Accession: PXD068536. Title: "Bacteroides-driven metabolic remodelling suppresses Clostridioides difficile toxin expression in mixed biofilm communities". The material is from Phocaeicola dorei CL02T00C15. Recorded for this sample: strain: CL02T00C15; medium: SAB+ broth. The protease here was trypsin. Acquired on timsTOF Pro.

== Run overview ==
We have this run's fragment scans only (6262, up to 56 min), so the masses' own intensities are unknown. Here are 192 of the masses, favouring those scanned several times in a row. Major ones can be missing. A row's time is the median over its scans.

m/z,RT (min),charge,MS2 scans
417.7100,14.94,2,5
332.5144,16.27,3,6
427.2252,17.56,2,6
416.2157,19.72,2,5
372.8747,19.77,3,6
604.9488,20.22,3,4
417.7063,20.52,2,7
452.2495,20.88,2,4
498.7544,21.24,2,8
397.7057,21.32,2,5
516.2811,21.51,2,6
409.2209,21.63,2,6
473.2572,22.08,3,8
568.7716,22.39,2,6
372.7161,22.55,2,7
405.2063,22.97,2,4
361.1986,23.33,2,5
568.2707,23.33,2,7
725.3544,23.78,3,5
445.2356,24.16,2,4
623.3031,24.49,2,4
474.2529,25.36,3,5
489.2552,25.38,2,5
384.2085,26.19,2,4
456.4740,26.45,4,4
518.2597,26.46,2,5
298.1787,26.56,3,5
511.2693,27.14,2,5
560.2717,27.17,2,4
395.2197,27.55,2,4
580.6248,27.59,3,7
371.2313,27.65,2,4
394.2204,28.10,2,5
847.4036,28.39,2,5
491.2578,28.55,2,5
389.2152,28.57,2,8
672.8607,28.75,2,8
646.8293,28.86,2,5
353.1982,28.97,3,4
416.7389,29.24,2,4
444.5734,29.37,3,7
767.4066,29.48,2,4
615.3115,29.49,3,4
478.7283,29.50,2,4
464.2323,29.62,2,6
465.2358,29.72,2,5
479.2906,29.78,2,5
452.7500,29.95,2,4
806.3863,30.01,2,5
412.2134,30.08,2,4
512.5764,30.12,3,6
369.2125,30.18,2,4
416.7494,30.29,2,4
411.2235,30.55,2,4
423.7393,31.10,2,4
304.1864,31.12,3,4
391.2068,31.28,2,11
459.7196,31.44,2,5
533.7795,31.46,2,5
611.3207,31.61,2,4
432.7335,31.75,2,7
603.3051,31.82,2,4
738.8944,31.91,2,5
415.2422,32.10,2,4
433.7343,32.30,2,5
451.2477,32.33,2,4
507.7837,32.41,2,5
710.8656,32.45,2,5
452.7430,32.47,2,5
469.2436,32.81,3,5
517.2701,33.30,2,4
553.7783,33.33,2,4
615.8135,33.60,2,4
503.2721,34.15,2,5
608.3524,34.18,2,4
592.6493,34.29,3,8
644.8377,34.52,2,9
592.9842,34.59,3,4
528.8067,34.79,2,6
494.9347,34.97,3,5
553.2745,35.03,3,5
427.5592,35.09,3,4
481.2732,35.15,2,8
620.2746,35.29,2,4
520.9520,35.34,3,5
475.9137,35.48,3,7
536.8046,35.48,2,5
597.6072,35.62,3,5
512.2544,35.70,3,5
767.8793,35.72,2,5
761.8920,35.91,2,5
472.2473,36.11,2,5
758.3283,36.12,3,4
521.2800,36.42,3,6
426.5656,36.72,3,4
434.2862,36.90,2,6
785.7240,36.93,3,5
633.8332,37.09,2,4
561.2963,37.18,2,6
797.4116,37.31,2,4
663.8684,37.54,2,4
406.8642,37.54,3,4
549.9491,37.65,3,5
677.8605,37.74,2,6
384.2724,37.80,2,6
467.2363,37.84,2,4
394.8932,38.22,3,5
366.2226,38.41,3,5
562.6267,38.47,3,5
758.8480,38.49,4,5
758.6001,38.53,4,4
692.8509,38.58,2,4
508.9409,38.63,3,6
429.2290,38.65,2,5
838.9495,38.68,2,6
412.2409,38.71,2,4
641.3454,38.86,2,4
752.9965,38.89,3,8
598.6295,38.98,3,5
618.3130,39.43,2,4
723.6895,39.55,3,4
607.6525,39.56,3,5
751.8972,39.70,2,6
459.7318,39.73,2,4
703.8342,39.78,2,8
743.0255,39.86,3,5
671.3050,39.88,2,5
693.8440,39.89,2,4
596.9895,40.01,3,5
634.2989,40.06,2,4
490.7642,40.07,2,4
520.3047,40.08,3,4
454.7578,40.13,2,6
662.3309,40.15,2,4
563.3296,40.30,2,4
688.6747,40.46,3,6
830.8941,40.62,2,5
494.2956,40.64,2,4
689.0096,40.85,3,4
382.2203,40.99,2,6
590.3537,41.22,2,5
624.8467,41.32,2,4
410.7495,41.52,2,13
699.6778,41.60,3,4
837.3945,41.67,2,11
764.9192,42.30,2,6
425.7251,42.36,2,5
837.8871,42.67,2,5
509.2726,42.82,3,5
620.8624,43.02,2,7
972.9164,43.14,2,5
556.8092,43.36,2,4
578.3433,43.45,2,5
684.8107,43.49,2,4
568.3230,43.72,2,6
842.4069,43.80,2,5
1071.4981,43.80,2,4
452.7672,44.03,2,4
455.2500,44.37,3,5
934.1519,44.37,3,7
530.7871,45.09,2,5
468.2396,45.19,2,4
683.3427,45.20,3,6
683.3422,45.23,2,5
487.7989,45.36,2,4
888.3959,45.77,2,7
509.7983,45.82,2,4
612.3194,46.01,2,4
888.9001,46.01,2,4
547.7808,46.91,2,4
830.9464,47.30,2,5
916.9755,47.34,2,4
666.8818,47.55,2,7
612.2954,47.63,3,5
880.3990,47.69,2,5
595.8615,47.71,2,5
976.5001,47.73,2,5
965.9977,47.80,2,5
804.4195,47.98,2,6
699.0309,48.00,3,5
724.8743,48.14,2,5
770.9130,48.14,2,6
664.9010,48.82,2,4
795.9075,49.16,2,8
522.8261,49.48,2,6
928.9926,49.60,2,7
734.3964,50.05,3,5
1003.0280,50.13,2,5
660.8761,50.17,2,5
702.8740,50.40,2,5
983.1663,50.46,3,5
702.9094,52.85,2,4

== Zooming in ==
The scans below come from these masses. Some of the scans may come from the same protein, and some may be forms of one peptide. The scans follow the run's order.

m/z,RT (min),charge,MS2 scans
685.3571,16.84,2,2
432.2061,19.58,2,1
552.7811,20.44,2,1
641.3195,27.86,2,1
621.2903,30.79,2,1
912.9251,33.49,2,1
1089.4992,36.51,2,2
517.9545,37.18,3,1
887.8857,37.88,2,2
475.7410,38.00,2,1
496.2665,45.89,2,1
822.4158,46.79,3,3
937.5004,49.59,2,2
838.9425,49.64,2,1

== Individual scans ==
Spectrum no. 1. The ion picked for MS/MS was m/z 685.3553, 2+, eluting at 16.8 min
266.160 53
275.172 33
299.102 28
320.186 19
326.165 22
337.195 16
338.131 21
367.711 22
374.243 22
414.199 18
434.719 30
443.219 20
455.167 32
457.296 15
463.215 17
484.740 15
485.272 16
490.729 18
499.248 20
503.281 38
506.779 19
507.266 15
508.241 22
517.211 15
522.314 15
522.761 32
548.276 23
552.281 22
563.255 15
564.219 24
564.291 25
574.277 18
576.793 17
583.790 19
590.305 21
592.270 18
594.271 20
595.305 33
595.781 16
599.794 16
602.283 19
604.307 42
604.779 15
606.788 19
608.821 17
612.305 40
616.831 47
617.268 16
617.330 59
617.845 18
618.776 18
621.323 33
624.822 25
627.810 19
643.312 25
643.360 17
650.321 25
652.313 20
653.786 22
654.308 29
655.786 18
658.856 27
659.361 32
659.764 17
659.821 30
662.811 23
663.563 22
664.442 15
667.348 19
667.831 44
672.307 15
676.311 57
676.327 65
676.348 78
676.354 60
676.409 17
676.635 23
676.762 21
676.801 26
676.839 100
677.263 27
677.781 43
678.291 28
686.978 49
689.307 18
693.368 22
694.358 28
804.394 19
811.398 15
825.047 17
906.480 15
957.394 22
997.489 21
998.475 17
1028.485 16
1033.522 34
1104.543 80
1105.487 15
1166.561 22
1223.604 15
Match: HKAEQVSSEVAGK
Estimated probability: 0.99
Close rivals: none
Source protein: YtxH domain-containing protein (CE91St7_44920, A0A076IWA2)
Explained peaks: y3 at 275.172, y4 at 374.243, y5 at 503.281, y6 at 590.305, y10 at 1033.522, y11 at 1104.543, y12^2+ at 616.831, b2 at 266.160, b3 at 337.195, b6 at 693.368, b10^2+ at 548.276, b11 at 1166.561, b11^2+ at 583.790, b12 at 1223.604, b12^2+ at 612.305, y5-H2O at 485.272, b6-NH3 at 676.348, parent-H2O^2+ at 676.354, parent-NH3^2+ at 676.839, y12^2+ 13C at 617.330

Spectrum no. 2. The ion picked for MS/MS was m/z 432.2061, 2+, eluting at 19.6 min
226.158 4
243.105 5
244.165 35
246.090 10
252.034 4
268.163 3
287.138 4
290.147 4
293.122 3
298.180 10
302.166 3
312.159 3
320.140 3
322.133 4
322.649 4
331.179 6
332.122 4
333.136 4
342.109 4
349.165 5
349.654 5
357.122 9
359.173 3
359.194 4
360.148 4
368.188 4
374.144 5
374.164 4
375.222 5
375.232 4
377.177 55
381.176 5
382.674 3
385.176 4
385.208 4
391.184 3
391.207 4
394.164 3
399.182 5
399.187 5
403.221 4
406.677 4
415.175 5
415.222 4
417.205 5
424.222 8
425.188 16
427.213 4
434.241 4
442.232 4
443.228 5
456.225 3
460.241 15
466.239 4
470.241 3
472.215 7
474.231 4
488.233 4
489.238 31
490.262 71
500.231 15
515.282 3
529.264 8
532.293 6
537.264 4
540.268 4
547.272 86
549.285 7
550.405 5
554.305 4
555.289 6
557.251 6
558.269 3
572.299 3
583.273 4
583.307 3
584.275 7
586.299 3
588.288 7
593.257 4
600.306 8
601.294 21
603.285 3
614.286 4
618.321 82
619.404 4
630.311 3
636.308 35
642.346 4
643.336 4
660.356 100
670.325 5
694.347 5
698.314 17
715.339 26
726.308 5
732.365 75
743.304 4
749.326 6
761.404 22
Match: MNQLSDR
Estimated probability: 0.99
Close rivals: none
Source protein: Aminotransferase (E1I98_19465, A0A0K2HDS4)
Explained peaks: y2 at 290.147, y3 at 377.177, y4 at 490.262, y5 at 618.321, y6 at 732.365, b2 at 246.090, b3 at 374.144, y3-H2O at 359.173, y3-NH3 at 360.148, y5-H2O at 600.306, y5-NH3 at 601.294, y6-NH3 at 715.339, b3-NH3 at 357.122, internal NQLS at 443.228
Likely co-fragmented peptide: TTLSTDPK, charge 2, m/z 431.73; its peaks: y2 at 244.165, y3 at 359.194, b4 at 403.221, y4 at 460.241, y5 at 547.272, y6 at 660.356, y7 at 761.404

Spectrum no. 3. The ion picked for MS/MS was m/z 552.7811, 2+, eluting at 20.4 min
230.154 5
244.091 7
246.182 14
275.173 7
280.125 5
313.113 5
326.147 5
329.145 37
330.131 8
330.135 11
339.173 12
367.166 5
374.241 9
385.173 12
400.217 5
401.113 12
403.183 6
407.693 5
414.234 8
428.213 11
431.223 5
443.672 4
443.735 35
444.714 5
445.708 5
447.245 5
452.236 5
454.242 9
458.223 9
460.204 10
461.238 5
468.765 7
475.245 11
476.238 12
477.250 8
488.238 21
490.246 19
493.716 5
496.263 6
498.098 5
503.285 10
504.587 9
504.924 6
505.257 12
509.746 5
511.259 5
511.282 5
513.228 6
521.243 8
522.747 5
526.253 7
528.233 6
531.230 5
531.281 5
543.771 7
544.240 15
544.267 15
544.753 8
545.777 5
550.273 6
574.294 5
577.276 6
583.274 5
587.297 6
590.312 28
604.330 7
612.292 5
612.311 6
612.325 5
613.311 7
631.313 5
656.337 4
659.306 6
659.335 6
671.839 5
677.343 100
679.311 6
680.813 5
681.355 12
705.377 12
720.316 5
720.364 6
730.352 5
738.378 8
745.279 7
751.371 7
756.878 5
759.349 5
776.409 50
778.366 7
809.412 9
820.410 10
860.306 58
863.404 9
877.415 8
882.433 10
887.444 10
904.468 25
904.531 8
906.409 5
Against scan 1, this peptide measures about 265.15 Da lighter. The peaks in common include that scan's y3, y4, y5 and y6. Moved by the same mass: that scan's b6 to 428.213 (b4 here).
Match: AEQVSSEVAGK
Estimated probability: 0.99
Close rivals: none
Source protein: YtxH domain-containing protein (CE91St7_44920, A0A076IWA2)
Explained peaks: y3 at 275.173, y4 at 374.241, y5 at 503.285, y6 at 590.312, y7 at 677.343, y7^2+ at 339.173, y8 at 776.409, y9 at 904.468, b3 at 329.145, b4 at 428.213, y7-H2O at 659.335, y9-NH3 at 887.444, y9-H2O^2+ at 443.735, a4 at 400.217, parent-H2O^2+ at 543.771, parent-NH3^2+ at 544.267, internal VSSE at 403.183

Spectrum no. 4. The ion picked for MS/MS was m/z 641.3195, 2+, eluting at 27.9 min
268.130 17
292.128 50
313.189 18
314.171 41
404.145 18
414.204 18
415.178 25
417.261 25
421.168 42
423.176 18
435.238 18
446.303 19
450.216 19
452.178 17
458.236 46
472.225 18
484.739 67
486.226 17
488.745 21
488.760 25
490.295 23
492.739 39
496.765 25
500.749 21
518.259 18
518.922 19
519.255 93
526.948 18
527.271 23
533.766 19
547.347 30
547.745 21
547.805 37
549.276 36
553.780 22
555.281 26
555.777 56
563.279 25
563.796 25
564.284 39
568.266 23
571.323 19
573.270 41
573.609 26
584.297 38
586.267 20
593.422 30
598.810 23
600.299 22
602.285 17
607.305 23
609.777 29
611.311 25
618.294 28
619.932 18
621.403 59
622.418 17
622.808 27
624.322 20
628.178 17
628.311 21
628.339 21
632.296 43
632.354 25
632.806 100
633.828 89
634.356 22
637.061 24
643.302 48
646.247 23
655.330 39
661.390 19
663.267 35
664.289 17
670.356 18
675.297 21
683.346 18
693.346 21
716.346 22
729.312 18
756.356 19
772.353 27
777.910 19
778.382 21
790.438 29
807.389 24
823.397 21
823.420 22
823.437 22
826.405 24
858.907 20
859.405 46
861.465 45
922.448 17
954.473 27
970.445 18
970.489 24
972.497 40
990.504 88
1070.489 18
Match: YQEAENTVSLK
Estimated probability: 0.99
Close rivals: none
Source protein: Cell surface protein (GKD17_00395, A0A858XH96)
Explained peaks: y4 at 446.303, y5 at 547.347, y6 at 661.390, y7 at 790.438, y8 at 861.465, y9 at 990.504, b2 at 292.128, b3 at 421.168, y9-H2O at 972.497, b3-NH3 at 404.145, parent-NH3^2+ at 632.806

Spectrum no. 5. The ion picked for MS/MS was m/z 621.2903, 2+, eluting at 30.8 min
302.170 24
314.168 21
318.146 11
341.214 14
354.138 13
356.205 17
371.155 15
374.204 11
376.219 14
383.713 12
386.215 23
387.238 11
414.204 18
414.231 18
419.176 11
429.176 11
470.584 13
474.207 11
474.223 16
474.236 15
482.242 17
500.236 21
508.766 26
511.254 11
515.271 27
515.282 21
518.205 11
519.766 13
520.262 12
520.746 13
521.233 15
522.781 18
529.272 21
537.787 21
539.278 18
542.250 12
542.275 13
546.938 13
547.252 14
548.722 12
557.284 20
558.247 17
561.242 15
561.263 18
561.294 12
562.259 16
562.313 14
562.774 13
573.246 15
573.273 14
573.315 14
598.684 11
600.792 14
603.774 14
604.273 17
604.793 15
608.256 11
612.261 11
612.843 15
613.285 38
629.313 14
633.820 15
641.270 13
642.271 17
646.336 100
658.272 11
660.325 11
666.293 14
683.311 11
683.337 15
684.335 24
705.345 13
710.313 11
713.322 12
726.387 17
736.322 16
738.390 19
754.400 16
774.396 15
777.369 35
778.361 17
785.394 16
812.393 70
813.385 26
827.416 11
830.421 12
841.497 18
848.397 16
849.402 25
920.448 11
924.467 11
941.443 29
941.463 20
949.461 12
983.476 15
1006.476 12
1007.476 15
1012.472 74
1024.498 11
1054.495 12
Match: YAGTAMPYPNR picked at isotope +1
Estimated probability: 0.85
Close rivals: none
Source protein: Multiple inositol polyphosphate phosphatase 1 (QNN11_07840, A0AA95KXV7)
Explained peaks: y3 at 386.215, y5 at 646.336, y6 at 777.369, y7 at 848.397, y8 at 949.461, y9 at 1006.476, y5-NH3 at 629.313, y7 13C at 849.402, y9 13C at 1007.476

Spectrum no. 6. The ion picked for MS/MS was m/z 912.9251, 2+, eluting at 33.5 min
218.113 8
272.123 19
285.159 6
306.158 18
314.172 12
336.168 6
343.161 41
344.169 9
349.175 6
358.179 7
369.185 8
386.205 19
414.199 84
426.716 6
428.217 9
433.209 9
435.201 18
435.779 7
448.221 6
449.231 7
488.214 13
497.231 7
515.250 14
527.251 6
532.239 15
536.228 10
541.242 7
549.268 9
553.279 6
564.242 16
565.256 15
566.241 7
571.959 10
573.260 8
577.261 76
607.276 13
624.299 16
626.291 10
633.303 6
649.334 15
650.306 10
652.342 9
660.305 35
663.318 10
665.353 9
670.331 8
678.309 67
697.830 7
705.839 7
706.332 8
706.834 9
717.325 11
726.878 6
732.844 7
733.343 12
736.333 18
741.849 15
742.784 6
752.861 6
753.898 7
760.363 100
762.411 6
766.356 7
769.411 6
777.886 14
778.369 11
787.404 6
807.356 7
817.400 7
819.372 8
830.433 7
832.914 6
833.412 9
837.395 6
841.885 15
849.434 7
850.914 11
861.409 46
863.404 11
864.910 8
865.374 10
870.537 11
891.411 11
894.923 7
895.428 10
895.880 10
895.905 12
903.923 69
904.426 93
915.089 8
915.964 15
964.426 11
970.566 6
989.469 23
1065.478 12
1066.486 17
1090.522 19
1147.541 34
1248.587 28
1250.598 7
Match: AAEAAYTGTQTPVEEMR
Estimated probability: 0.99
Close rivals: none
Source protein: Aminotransferase (E1I98_19465, A0A0K2HDS4)
Explained peaks: y2 at 306.158, y3 at 435.201, y4 at 564.242, y5 at 663.318, y6 at 760.363, y7 at 861.409, y8 at 989.469, y9 at 1090.522, y10 at 1147.541, y11 at 1248.587, y12^2+ at 706.332, y13^2+ at 741.849, y15^2+ at 841.885, b3 at 272.123, b4 at 343.161, b5 at 414.199, b6 at 577.261, b7 at 678.309, b10 at 964.426, b11 at 1065.478, y13-H2O^2+ at 732.844, y13-NH3^2+ at 733.343, b7-H2O at 660.305, b8-H2O at 717.325, a5 at 386.205, a6 at 549.268, parent-H2O^2+ at 903.923, parent-NH3^2+ at 904.426, y12^2+ 13C at 706.834

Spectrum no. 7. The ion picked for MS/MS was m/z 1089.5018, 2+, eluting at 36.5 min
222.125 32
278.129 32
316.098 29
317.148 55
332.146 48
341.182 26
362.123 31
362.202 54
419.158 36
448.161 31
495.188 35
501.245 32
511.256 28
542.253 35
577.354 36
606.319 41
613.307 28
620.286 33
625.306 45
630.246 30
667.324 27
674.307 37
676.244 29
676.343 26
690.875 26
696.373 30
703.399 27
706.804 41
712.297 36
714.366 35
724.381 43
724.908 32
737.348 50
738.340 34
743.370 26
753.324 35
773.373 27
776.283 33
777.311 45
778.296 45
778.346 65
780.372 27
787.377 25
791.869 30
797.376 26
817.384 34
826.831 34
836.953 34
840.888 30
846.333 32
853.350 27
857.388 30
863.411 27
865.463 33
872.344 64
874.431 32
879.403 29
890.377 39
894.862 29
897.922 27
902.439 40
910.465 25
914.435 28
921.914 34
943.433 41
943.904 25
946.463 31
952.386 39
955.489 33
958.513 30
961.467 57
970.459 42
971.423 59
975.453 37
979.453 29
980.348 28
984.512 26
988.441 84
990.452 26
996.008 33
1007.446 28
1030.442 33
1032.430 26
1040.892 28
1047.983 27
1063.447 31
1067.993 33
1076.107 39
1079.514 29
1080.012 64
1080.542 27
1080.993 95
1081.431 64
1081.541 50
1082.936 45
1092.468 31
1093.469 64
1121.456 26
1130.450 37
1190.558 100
Match: DMAENNTLVQTGNNAGWSQK
Estimated probability: 0.90
Close rivals: none
Source protein: Cell surface protein (GKD17_00395, A0A858XH96)
Explained peaks: y3 at 362.202, y6 at 676.343, y9 at 961.467, y11 at 1190.558, b7 at 776.283, b9 at 988.441, y7-NH3 at 773.373, y9-H2O at 943.433, y14-H2O^2+ at 743.370, b8-NH3 at 872.344, b9-NH3 at 971.423, parent-NH3^2+ at 1080.993

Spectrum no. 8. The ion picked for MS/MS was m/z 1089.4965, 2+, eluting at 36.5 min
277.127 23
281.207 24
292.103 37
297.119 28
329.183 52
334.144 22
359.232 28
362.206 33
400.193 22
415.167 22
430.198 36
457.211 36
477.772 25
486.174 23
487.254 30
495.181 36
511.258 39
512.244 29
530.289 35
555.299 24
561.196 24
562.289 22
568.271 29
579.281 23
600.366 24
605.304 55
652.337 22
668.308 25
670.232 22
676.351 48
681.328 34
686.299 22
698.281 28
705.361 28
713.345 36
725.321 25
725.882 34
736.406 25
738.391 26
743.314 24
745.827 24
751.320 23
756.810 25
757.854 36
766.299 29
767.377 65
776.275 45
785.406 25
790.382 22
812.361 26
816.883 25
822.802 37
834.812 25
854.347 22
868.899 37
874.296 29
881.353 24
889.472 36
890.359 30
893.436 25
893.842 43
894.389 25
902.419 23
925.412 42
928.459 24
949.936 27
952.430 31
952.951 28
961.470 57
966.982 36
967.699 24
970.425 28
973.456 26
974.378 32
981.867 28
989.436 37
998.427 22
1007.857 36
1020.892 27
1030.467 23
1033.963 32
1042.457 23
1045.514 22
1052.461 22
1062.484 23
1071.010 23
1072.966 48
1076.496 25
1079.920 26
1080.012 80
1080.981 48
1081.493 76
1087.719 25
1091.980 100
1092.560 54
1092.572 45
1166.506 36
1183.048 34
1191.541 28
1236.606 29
The same precursor as scan 7 and at about the same time. Shared peaks include that scan's b7, y3 and y6.
Match: DMAENNTLVQTGNNAGWSQK
Estimated probability: 0.90
Close rivals: none
Source protein: Cell surface protein (GKD17_00395, A0A858XH96)
Explained peaks: y3 at 362.206, y5 at 605.304, y6 at 676.351, y7 at 790.382, y10 at 1062.484, b5 at 561.196, b7 at 776.275, b9-H2O at 970.425, parent-NH3^2+ at 1080.981

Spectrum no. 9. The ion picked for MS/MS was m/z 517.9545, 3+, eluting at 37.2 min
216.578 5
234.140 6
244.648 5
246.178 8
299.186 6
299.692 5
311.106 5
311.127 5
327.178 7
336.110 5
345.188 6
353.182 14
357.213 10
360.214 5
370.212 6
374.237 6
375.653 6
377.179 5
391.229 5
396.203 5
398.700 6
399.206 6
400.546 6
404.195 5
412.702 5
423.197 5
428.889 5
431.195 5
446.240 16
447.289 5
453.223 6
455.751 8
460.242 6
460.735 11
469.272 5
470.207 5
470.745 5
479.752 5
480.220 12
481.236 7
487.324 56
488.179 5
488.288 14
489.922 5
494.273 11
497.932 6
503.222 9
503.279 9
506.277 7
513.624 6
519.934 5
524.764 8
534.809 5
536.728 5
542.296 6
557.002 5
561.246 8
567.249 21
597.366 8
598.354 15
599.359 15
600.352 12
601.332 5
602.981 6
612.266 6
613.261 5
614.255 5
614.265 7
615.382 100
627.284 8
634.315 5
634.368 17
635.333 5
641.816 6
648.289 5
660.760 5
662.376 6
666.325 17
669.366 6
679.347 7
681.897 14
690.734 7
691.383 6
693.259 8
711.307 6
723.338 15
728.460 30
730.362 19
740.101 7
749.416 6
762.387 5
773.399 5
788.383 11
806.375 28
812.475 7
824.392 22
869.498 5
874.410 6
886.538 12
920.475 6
Match: GDLGHSVGTIQIQVK
Estimated probability: 0.99
Close rivals: none
Source protein: Cell surface protein (GKD17_00395, A0A858XH96)
Explained peaks: y2 at 246.178, y3 at 374.237, y4 at 487.324, y5 at 615.382, y6 at 728.460, y8 at 886.538, b5 at 480.220, b6 at 567.249, b7 at 666.325, b8 at 723.338, b9 at 824.392, b9^2+ at 412.702, y3-NH3 at 357.213, y5-NH3 at 598.354, y7-NH3 at 812.475, y8-NH3 at 869.498, y13-NH3^2+ at 681.897, b9-H2O at 806.375, b10-H2O^2+ at 460.242, b11-NH3^2+ at 524.764, internal DLGH at 423.197

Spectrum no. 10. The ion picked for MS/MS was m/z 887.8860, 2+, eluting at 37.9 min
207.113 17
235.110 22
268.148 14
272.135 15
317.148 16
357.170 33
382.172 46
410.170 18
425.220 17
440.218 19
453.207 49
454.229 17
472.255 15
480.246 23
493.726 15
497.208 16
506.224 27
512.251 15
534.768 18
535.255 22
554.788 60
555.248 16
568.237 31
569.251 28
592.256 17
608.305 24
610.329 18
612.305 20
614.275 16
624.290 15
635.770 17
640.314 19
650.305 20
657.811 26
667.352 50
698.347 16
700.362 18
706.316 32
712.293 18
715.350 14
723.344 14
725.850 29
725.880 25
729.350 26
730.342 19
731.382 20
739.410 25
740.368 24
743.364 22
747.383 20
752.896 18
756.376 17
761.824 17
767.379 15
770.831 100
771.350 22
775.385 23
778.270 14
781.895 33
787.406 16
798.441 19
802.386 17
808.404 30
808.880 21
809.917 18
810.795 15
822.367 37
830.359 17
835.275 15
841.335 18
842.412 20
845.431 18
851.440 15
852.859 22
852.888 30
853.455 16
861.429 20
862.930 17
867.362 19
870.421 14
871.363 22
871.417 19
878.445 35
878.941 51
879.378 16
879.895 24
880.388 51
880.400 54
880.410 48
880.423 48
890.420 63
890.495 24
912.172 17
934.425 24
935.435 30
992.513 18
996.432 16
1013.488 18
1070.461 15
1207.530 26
Match: AYFADGSELDAENMNK
Estimated probability: 0.90
Close rivals: none
Source protein: Cell surface protein (GKD17_00395, A0A858XH96)
Explained peaks: y6 at 706.316, y8 at 934.425, y11 at 1207.530, y14^2+ at 770.831, b2 at 235.110, b3 at 382.172, b4 at 453.207, b5 at 568.237, b7 at 712.293, b8 at 841.335, y14-H2O^2+ at 761.824, a2 at 207.113, a4 at 425.220, parent-NH3^2+ at 879.378

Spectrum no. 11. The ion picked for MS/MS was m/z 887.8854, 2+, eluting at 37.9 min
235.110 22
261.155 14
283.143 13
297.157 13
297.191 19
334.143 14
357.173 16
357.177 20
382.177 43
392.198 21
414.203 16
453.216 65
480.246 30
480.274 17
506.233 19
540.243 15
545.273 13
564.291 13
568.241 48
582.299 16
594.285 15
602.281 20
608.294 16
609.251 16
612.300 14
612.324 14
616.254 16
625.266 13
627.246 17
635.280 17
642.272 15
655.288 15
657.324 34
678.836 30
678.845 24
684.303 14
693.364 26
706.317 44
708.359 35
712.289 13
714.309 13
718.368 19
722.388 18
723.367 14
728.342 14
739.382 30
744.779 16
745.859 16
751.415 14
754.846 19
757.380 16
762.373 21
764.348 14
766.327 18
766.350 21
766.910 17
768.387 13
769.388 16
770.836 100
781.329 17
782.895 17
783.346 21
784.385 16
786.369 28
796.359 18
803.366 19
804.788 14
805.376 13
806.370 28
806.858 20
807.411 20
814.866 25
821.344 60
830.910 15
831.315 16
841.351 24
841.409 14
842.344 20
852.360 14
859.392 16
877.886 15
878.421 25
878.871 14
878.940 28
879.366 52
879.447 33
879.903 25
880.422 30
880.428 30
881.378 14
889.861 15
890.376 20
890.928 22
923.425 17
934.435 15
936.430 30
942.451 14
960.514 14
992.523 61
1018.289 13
The same precursor as scan 10 and at about the same time. Shared peaks include scan 10's b3, b4, b5, b7, b8, y6, y8 and y14^2+.
Match: AYFADGSELDAENMNK
Estimated probability: 0.99
Close rivals: none
Source protein: Cell surface protein (GKD17_00395, A0A858XH96)
Explained peaks: y2 at 261.155, y3 at 392.198, y4 at 506.233, y5 at 635.280, y6 at 706.317, y7 at 821.344, y8 at 934.435, y14^2+ at 770.836, y15^2+ at 852.360, b2 at 235.110, b3 at 382.177, b4 at 453.216, b5 at 568.241, b6 at 625.266, b7 at 712.289, b8 at 841.351, a5 at 540.243, a7 at 684.303, parent-H2O^2+ at 878.871, parent-NH3^2+ at 879.366, internal FAD at 334.143

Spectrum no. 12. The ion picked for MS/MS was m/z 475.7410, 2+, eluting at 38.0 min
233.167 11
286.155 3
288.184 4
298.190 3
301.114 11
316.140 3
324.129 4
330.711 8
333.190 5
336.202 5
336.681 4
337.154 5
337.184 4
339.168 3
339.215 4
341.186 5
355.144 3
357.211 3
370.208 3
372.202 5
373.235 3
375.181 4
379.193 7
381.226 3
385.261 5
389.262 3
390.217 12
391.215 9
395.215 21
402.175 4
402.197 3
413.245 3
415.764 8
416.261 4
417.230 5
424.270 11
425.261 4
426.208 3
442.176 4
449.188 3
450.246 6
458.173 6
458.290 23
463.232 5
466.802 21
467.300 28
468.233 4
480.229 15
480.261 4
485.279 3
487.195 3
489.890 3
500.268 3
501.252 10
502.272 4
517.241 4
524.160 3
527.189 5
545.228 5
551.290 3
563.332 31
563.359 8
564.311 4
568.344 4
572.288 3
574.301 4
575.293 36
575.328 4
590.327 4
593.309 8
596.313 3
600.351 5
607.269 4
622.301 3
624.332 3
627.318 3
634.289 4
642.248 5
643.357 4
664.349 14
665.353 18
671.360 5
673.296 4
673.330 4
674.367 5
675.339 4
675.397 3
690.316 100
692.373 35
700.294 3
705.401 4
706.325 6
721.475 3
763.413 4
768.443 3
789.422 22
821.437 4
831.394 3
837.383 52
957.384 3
Match: LFDGQWGK
Estimated probability: 0.95
Close rivals: none
Source protein: Multiple inositol polyphosphate phosphatase 1 (QNN11_07840, A0AA95KXV7)
Explained peaks: y3 at 390.217, y5 at 575.293, y6 at 690.316, y7 at 837.383, y3-H2O at 372.202, y4-NH3 at 501.252, y6-NH3 at 673.296, y6-NH3^2+ at 337.154, a2 at 233.167, internal DGQ at 301.114, internal DGQW at 487.195

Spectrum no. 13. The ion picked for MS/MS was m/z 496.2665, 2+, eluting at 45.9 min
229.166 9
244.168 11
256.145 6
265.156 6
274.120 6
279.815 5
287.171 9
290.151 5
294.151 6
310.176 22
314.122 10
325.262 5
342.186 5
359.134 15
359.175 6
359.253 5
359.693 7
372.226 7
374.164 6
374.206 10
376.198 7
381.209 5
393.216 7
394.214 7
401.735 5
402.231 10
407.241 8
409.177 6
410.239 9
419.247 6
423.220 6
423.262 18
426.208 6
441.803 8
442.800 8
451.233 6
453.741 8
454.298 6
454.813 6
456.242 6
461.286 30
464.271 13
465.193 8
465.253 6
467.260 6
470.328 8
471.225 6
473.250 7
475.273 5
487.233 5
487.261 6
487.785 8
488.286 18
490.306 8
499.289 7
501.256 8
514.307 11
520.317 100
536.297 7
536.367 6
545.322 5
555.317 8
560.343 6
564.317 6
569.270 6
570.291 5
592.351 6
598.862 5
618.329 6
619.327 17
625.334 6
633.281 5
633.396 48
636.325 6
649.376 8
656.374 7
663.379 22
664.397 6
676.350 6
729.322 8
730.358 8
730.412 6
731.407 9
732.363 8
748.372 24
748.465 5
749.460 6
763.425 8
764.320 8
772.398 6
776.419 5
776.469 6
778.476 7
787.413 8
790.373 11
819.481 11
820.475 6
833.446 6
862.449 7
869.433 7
Match: GDWLPIYK
Estimated probability: 0.98
Close rivals: none
Source protein: Multiple inositol polyphosphate phosphatase 1 (QNN11_07840, A0AA95KXV7)
Explained peaks: y2 at 310.176, y3 at 423.262, y4 at 520.317, y5 at 633.396, y6 at 819.481, y6^2+ at 410.239, b3 at 359.134, b5 at 569.270, y6-NH3^2+ at 401.735, parent-H2O^2+ at 487.261, internal PIY at 374.206

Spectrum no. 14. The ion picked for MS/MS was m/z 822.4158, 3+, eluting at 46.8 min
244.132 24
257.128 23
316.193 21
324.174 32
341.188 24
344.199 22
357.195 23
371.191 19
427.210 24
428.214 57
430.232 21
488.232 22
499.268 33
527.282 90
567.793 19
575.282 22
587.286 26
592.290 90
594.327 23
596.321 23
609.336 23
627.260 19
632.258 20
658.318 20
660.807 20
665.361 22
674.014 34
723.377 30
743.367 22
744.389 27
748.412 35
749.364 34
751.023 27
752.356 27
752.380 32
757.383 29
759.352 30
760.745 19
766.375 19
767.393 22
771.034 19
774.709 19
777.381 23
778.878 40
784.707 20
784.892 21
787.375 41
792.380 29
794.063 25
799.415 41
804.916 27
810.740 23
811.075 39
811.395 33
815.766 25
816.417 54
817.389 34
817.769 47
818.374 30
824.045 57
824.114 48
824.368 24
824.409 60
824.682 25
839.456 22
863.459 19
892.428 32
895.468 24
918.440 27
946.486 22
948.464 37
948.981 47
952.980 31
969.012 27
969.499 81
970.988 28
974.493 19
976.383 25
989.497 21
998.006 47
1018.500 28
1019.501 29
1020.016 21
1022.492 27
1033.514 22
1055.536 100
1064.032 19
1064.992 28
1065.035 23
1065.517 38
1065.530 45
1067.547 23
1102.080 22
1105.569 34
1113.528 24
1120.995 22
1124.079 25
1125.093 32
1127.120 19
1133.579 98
Match: AQGVDVINLSVGEPDFNTPDHIK
Estimated probability: 0.90
Close rivals: none
Source protein: Aminotransferase (E1I98_19465, A0A0K2HDS4)
Explained peaks: y5 at 609.336, y10^2+ at 592.290, y17^2+ at 948.464, y18^2+ at 998.006, y19^2+ at 1055.536, y21^2+ at 1133.579, b3 at 257.128, y18-NH3^2+ at 989.497, b7-H2O at 665.361, parent-H2O^3+ at 816.417

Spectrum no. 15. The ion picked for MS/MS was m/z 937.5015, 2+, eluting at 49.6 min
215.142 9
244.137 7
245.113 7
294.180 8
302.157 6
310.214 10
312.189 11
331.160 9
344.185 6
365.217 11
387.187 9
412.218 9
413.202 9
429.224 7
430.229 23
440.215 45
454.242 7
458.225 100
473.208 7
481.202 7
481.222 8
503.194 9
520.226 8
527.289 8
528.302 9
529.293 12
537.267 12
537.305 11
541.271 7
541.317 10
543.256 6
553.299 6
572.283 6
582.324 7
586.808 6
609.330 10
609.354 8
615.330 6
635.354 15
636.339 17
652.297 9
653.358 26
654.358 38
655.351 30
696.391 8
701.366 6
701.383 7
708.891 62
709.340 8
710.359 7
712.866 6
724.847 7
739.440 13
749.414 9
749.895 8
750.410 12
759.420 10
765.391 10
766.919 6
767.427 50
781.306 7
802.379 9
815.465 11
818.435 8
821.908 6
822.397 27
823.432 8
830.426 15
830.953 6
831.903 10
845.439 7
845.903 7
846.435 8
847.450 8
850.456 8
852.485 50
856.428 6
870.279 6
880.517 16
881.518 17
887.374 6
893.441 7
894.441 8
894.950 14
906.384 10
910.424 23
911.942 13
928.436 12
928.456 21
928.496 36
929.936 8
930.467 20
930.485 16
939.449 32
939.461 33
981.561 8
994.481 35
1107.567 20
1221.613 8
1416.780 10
Match: LADGTPVIITAGIDQDFK
Estimated probability: 0.99
Close rivals: none
Source protein: Aminotransferase (E1I98_19465, A0A0K2HDS4)
Explained peaks: y2 at 294.180, y4 at 537.267, y5 at 652.297, y6 at 765.391, y7 at 822.397, y8 at 893.441, y9 at 994.481, y10 at 1107.567, y13 at 1416.780, y13^2+ at 708.891, y14^2+ at 759.420, y16^2+ at 845.439, b5 at 458.225, b7 at 654.358, b8 at 767.427, b9 at 880.517, b10 at 981.561, y14-H2O^2+ at 750.410, b5-H2O at 440.215, b7-H2O at 636.339, b8-H2O at 749.414, a5 at 430.229, a8 at 739.440, parent-H2O^2+ at 928.496, internal PVI at 310.214, b9 13C at 881.518

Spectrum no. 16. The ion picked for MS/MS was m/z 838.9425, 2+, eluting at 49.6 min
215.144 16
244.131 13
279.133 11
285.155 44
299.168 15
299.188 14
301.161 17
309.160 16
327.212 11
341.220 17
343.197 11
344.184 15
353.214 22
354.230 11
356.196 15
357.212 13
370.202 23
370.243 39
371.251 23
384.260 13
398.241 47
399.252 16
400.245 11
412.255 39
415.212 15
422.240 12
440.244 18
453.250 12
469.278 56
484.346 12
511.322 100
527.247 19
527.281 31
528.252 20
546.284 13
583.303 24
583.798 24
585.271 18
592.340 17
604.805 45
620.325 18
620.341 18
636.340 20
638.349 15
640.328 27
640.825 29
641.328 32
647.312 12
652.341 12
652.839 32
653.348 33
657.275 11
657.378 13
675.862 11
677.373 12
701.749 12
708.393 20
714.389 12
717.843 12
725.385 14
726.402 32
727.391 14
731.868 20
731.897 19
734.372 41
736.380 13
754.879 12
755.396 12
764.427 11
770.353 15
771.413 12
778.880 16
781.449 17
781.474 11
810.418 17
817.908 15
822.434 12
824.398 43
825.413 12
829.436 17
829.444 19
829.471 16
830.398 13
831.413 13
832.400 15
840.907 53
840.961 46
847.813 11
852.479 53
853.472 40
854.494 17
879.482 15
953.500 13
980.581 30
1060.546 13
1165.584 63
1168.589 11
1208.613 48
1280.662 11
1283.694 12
Match: VNAIAPGFFLTEQNR
Estimated probability: 0.50
Close rivals: none
Source protein: Dioxygenase (CE91St7_14790, A0A076IL81), if the peptide is right
Explained peaks: y5 at 647.312, y10 at 1208.613, y10^2+ at 604.805, y11^2+ at 640.328, b3 at 285.155, b4 at 398.241, b5 at 469.278, y4-H2O at 528.252, y11^2+ 13C at 640.825, y11^2+ 13C2 at 641.328

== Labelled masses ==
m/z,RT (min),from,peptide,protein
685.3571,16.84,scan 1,HKAEQVSSEVAGK,YtxH domain-containing protein (A0A076IWA2)
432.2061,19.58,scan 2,MNQLSDR,Aminotransferase (A0A0K2HDS4)
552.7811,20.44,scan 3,AEQVSSEVAGK,YtxH domain-containing protein (A0A076IWA2)
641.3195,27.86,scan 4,YQEAENTVSLK,Cell surface protein (A0A858XH96)
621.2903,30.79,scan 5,YAGTAMPYPNR picked at isotope +1,Multiple inositol polyphosphate phosphatase 1 (A0AA95KXV7)
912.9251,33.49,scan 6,AAEAAYTGTQTPVEEMR,Aminotransferase (A0A0K2HDS4)
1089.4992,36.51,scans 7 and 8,DMAENNTLVQTGNNAGWSQK,Cell surface protein (A0A858XH96)
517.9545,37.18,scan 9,GDLGHSVGTIQIQVK,Cell surface protein (A0A858XH96)
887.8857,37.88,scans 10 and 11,AYFADGSELDAENMNK,Cell surface protein (A0A858XH96)
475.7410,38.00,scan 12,LFDGQWGK,Multiple inositol polyphosphate phosphatase 1 (A0AA95KXV7)
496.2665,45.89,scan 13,GDWLPIYK,Multiple inositol polyphosphate phosphatase 1 (A0AA95KXV7)
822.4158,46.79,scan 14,AQGVDVINLSVGEPDFNTPDHIK,Aminotransferase (A0A0K2HDS4)
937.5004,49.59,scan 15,LADGTPVIITAGIDQDFK,Aminotransferase (A0A0K2HDS4)
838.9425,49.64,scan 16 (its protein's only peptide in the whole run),VNAIAPGFFLTEQNR (only a guess),"Dioxygenase (A0A076IL81), if the peptide is right (rests on one peptide)"

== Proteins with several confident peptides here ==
- Scans 1 and 3: 2 peptides of YtxH domain-containing protein (CE91St7_44920, A0A076IWA2). These scans cover residues 56-68 of its 86 residues.
- Scans 2, 6, 14 and 15: 4 peptides of Aminotransferase (E1I98_19465, A0A0K2HDS4). These scans cover residues 1-7, 28-50, 134-151 and 277-293 of its 397 residues.
- Scans 4, 7, 8, 9, 10 and 11: 4 peptides of Cell surface protein (GKD17_00395, A0A858XH96). These scans cover residues 880-890, 919-938, 959-974 and 1019-1033 of its 1038 residues.
- Scans 5, 12 and 13: 3 peptides of Multiple inositol polyphosphate phosphatase 1 (QNN11_07840, A0AA95KXV7). These scans cover residues 27-37, 103-110 and 198-205 of its 425 residues.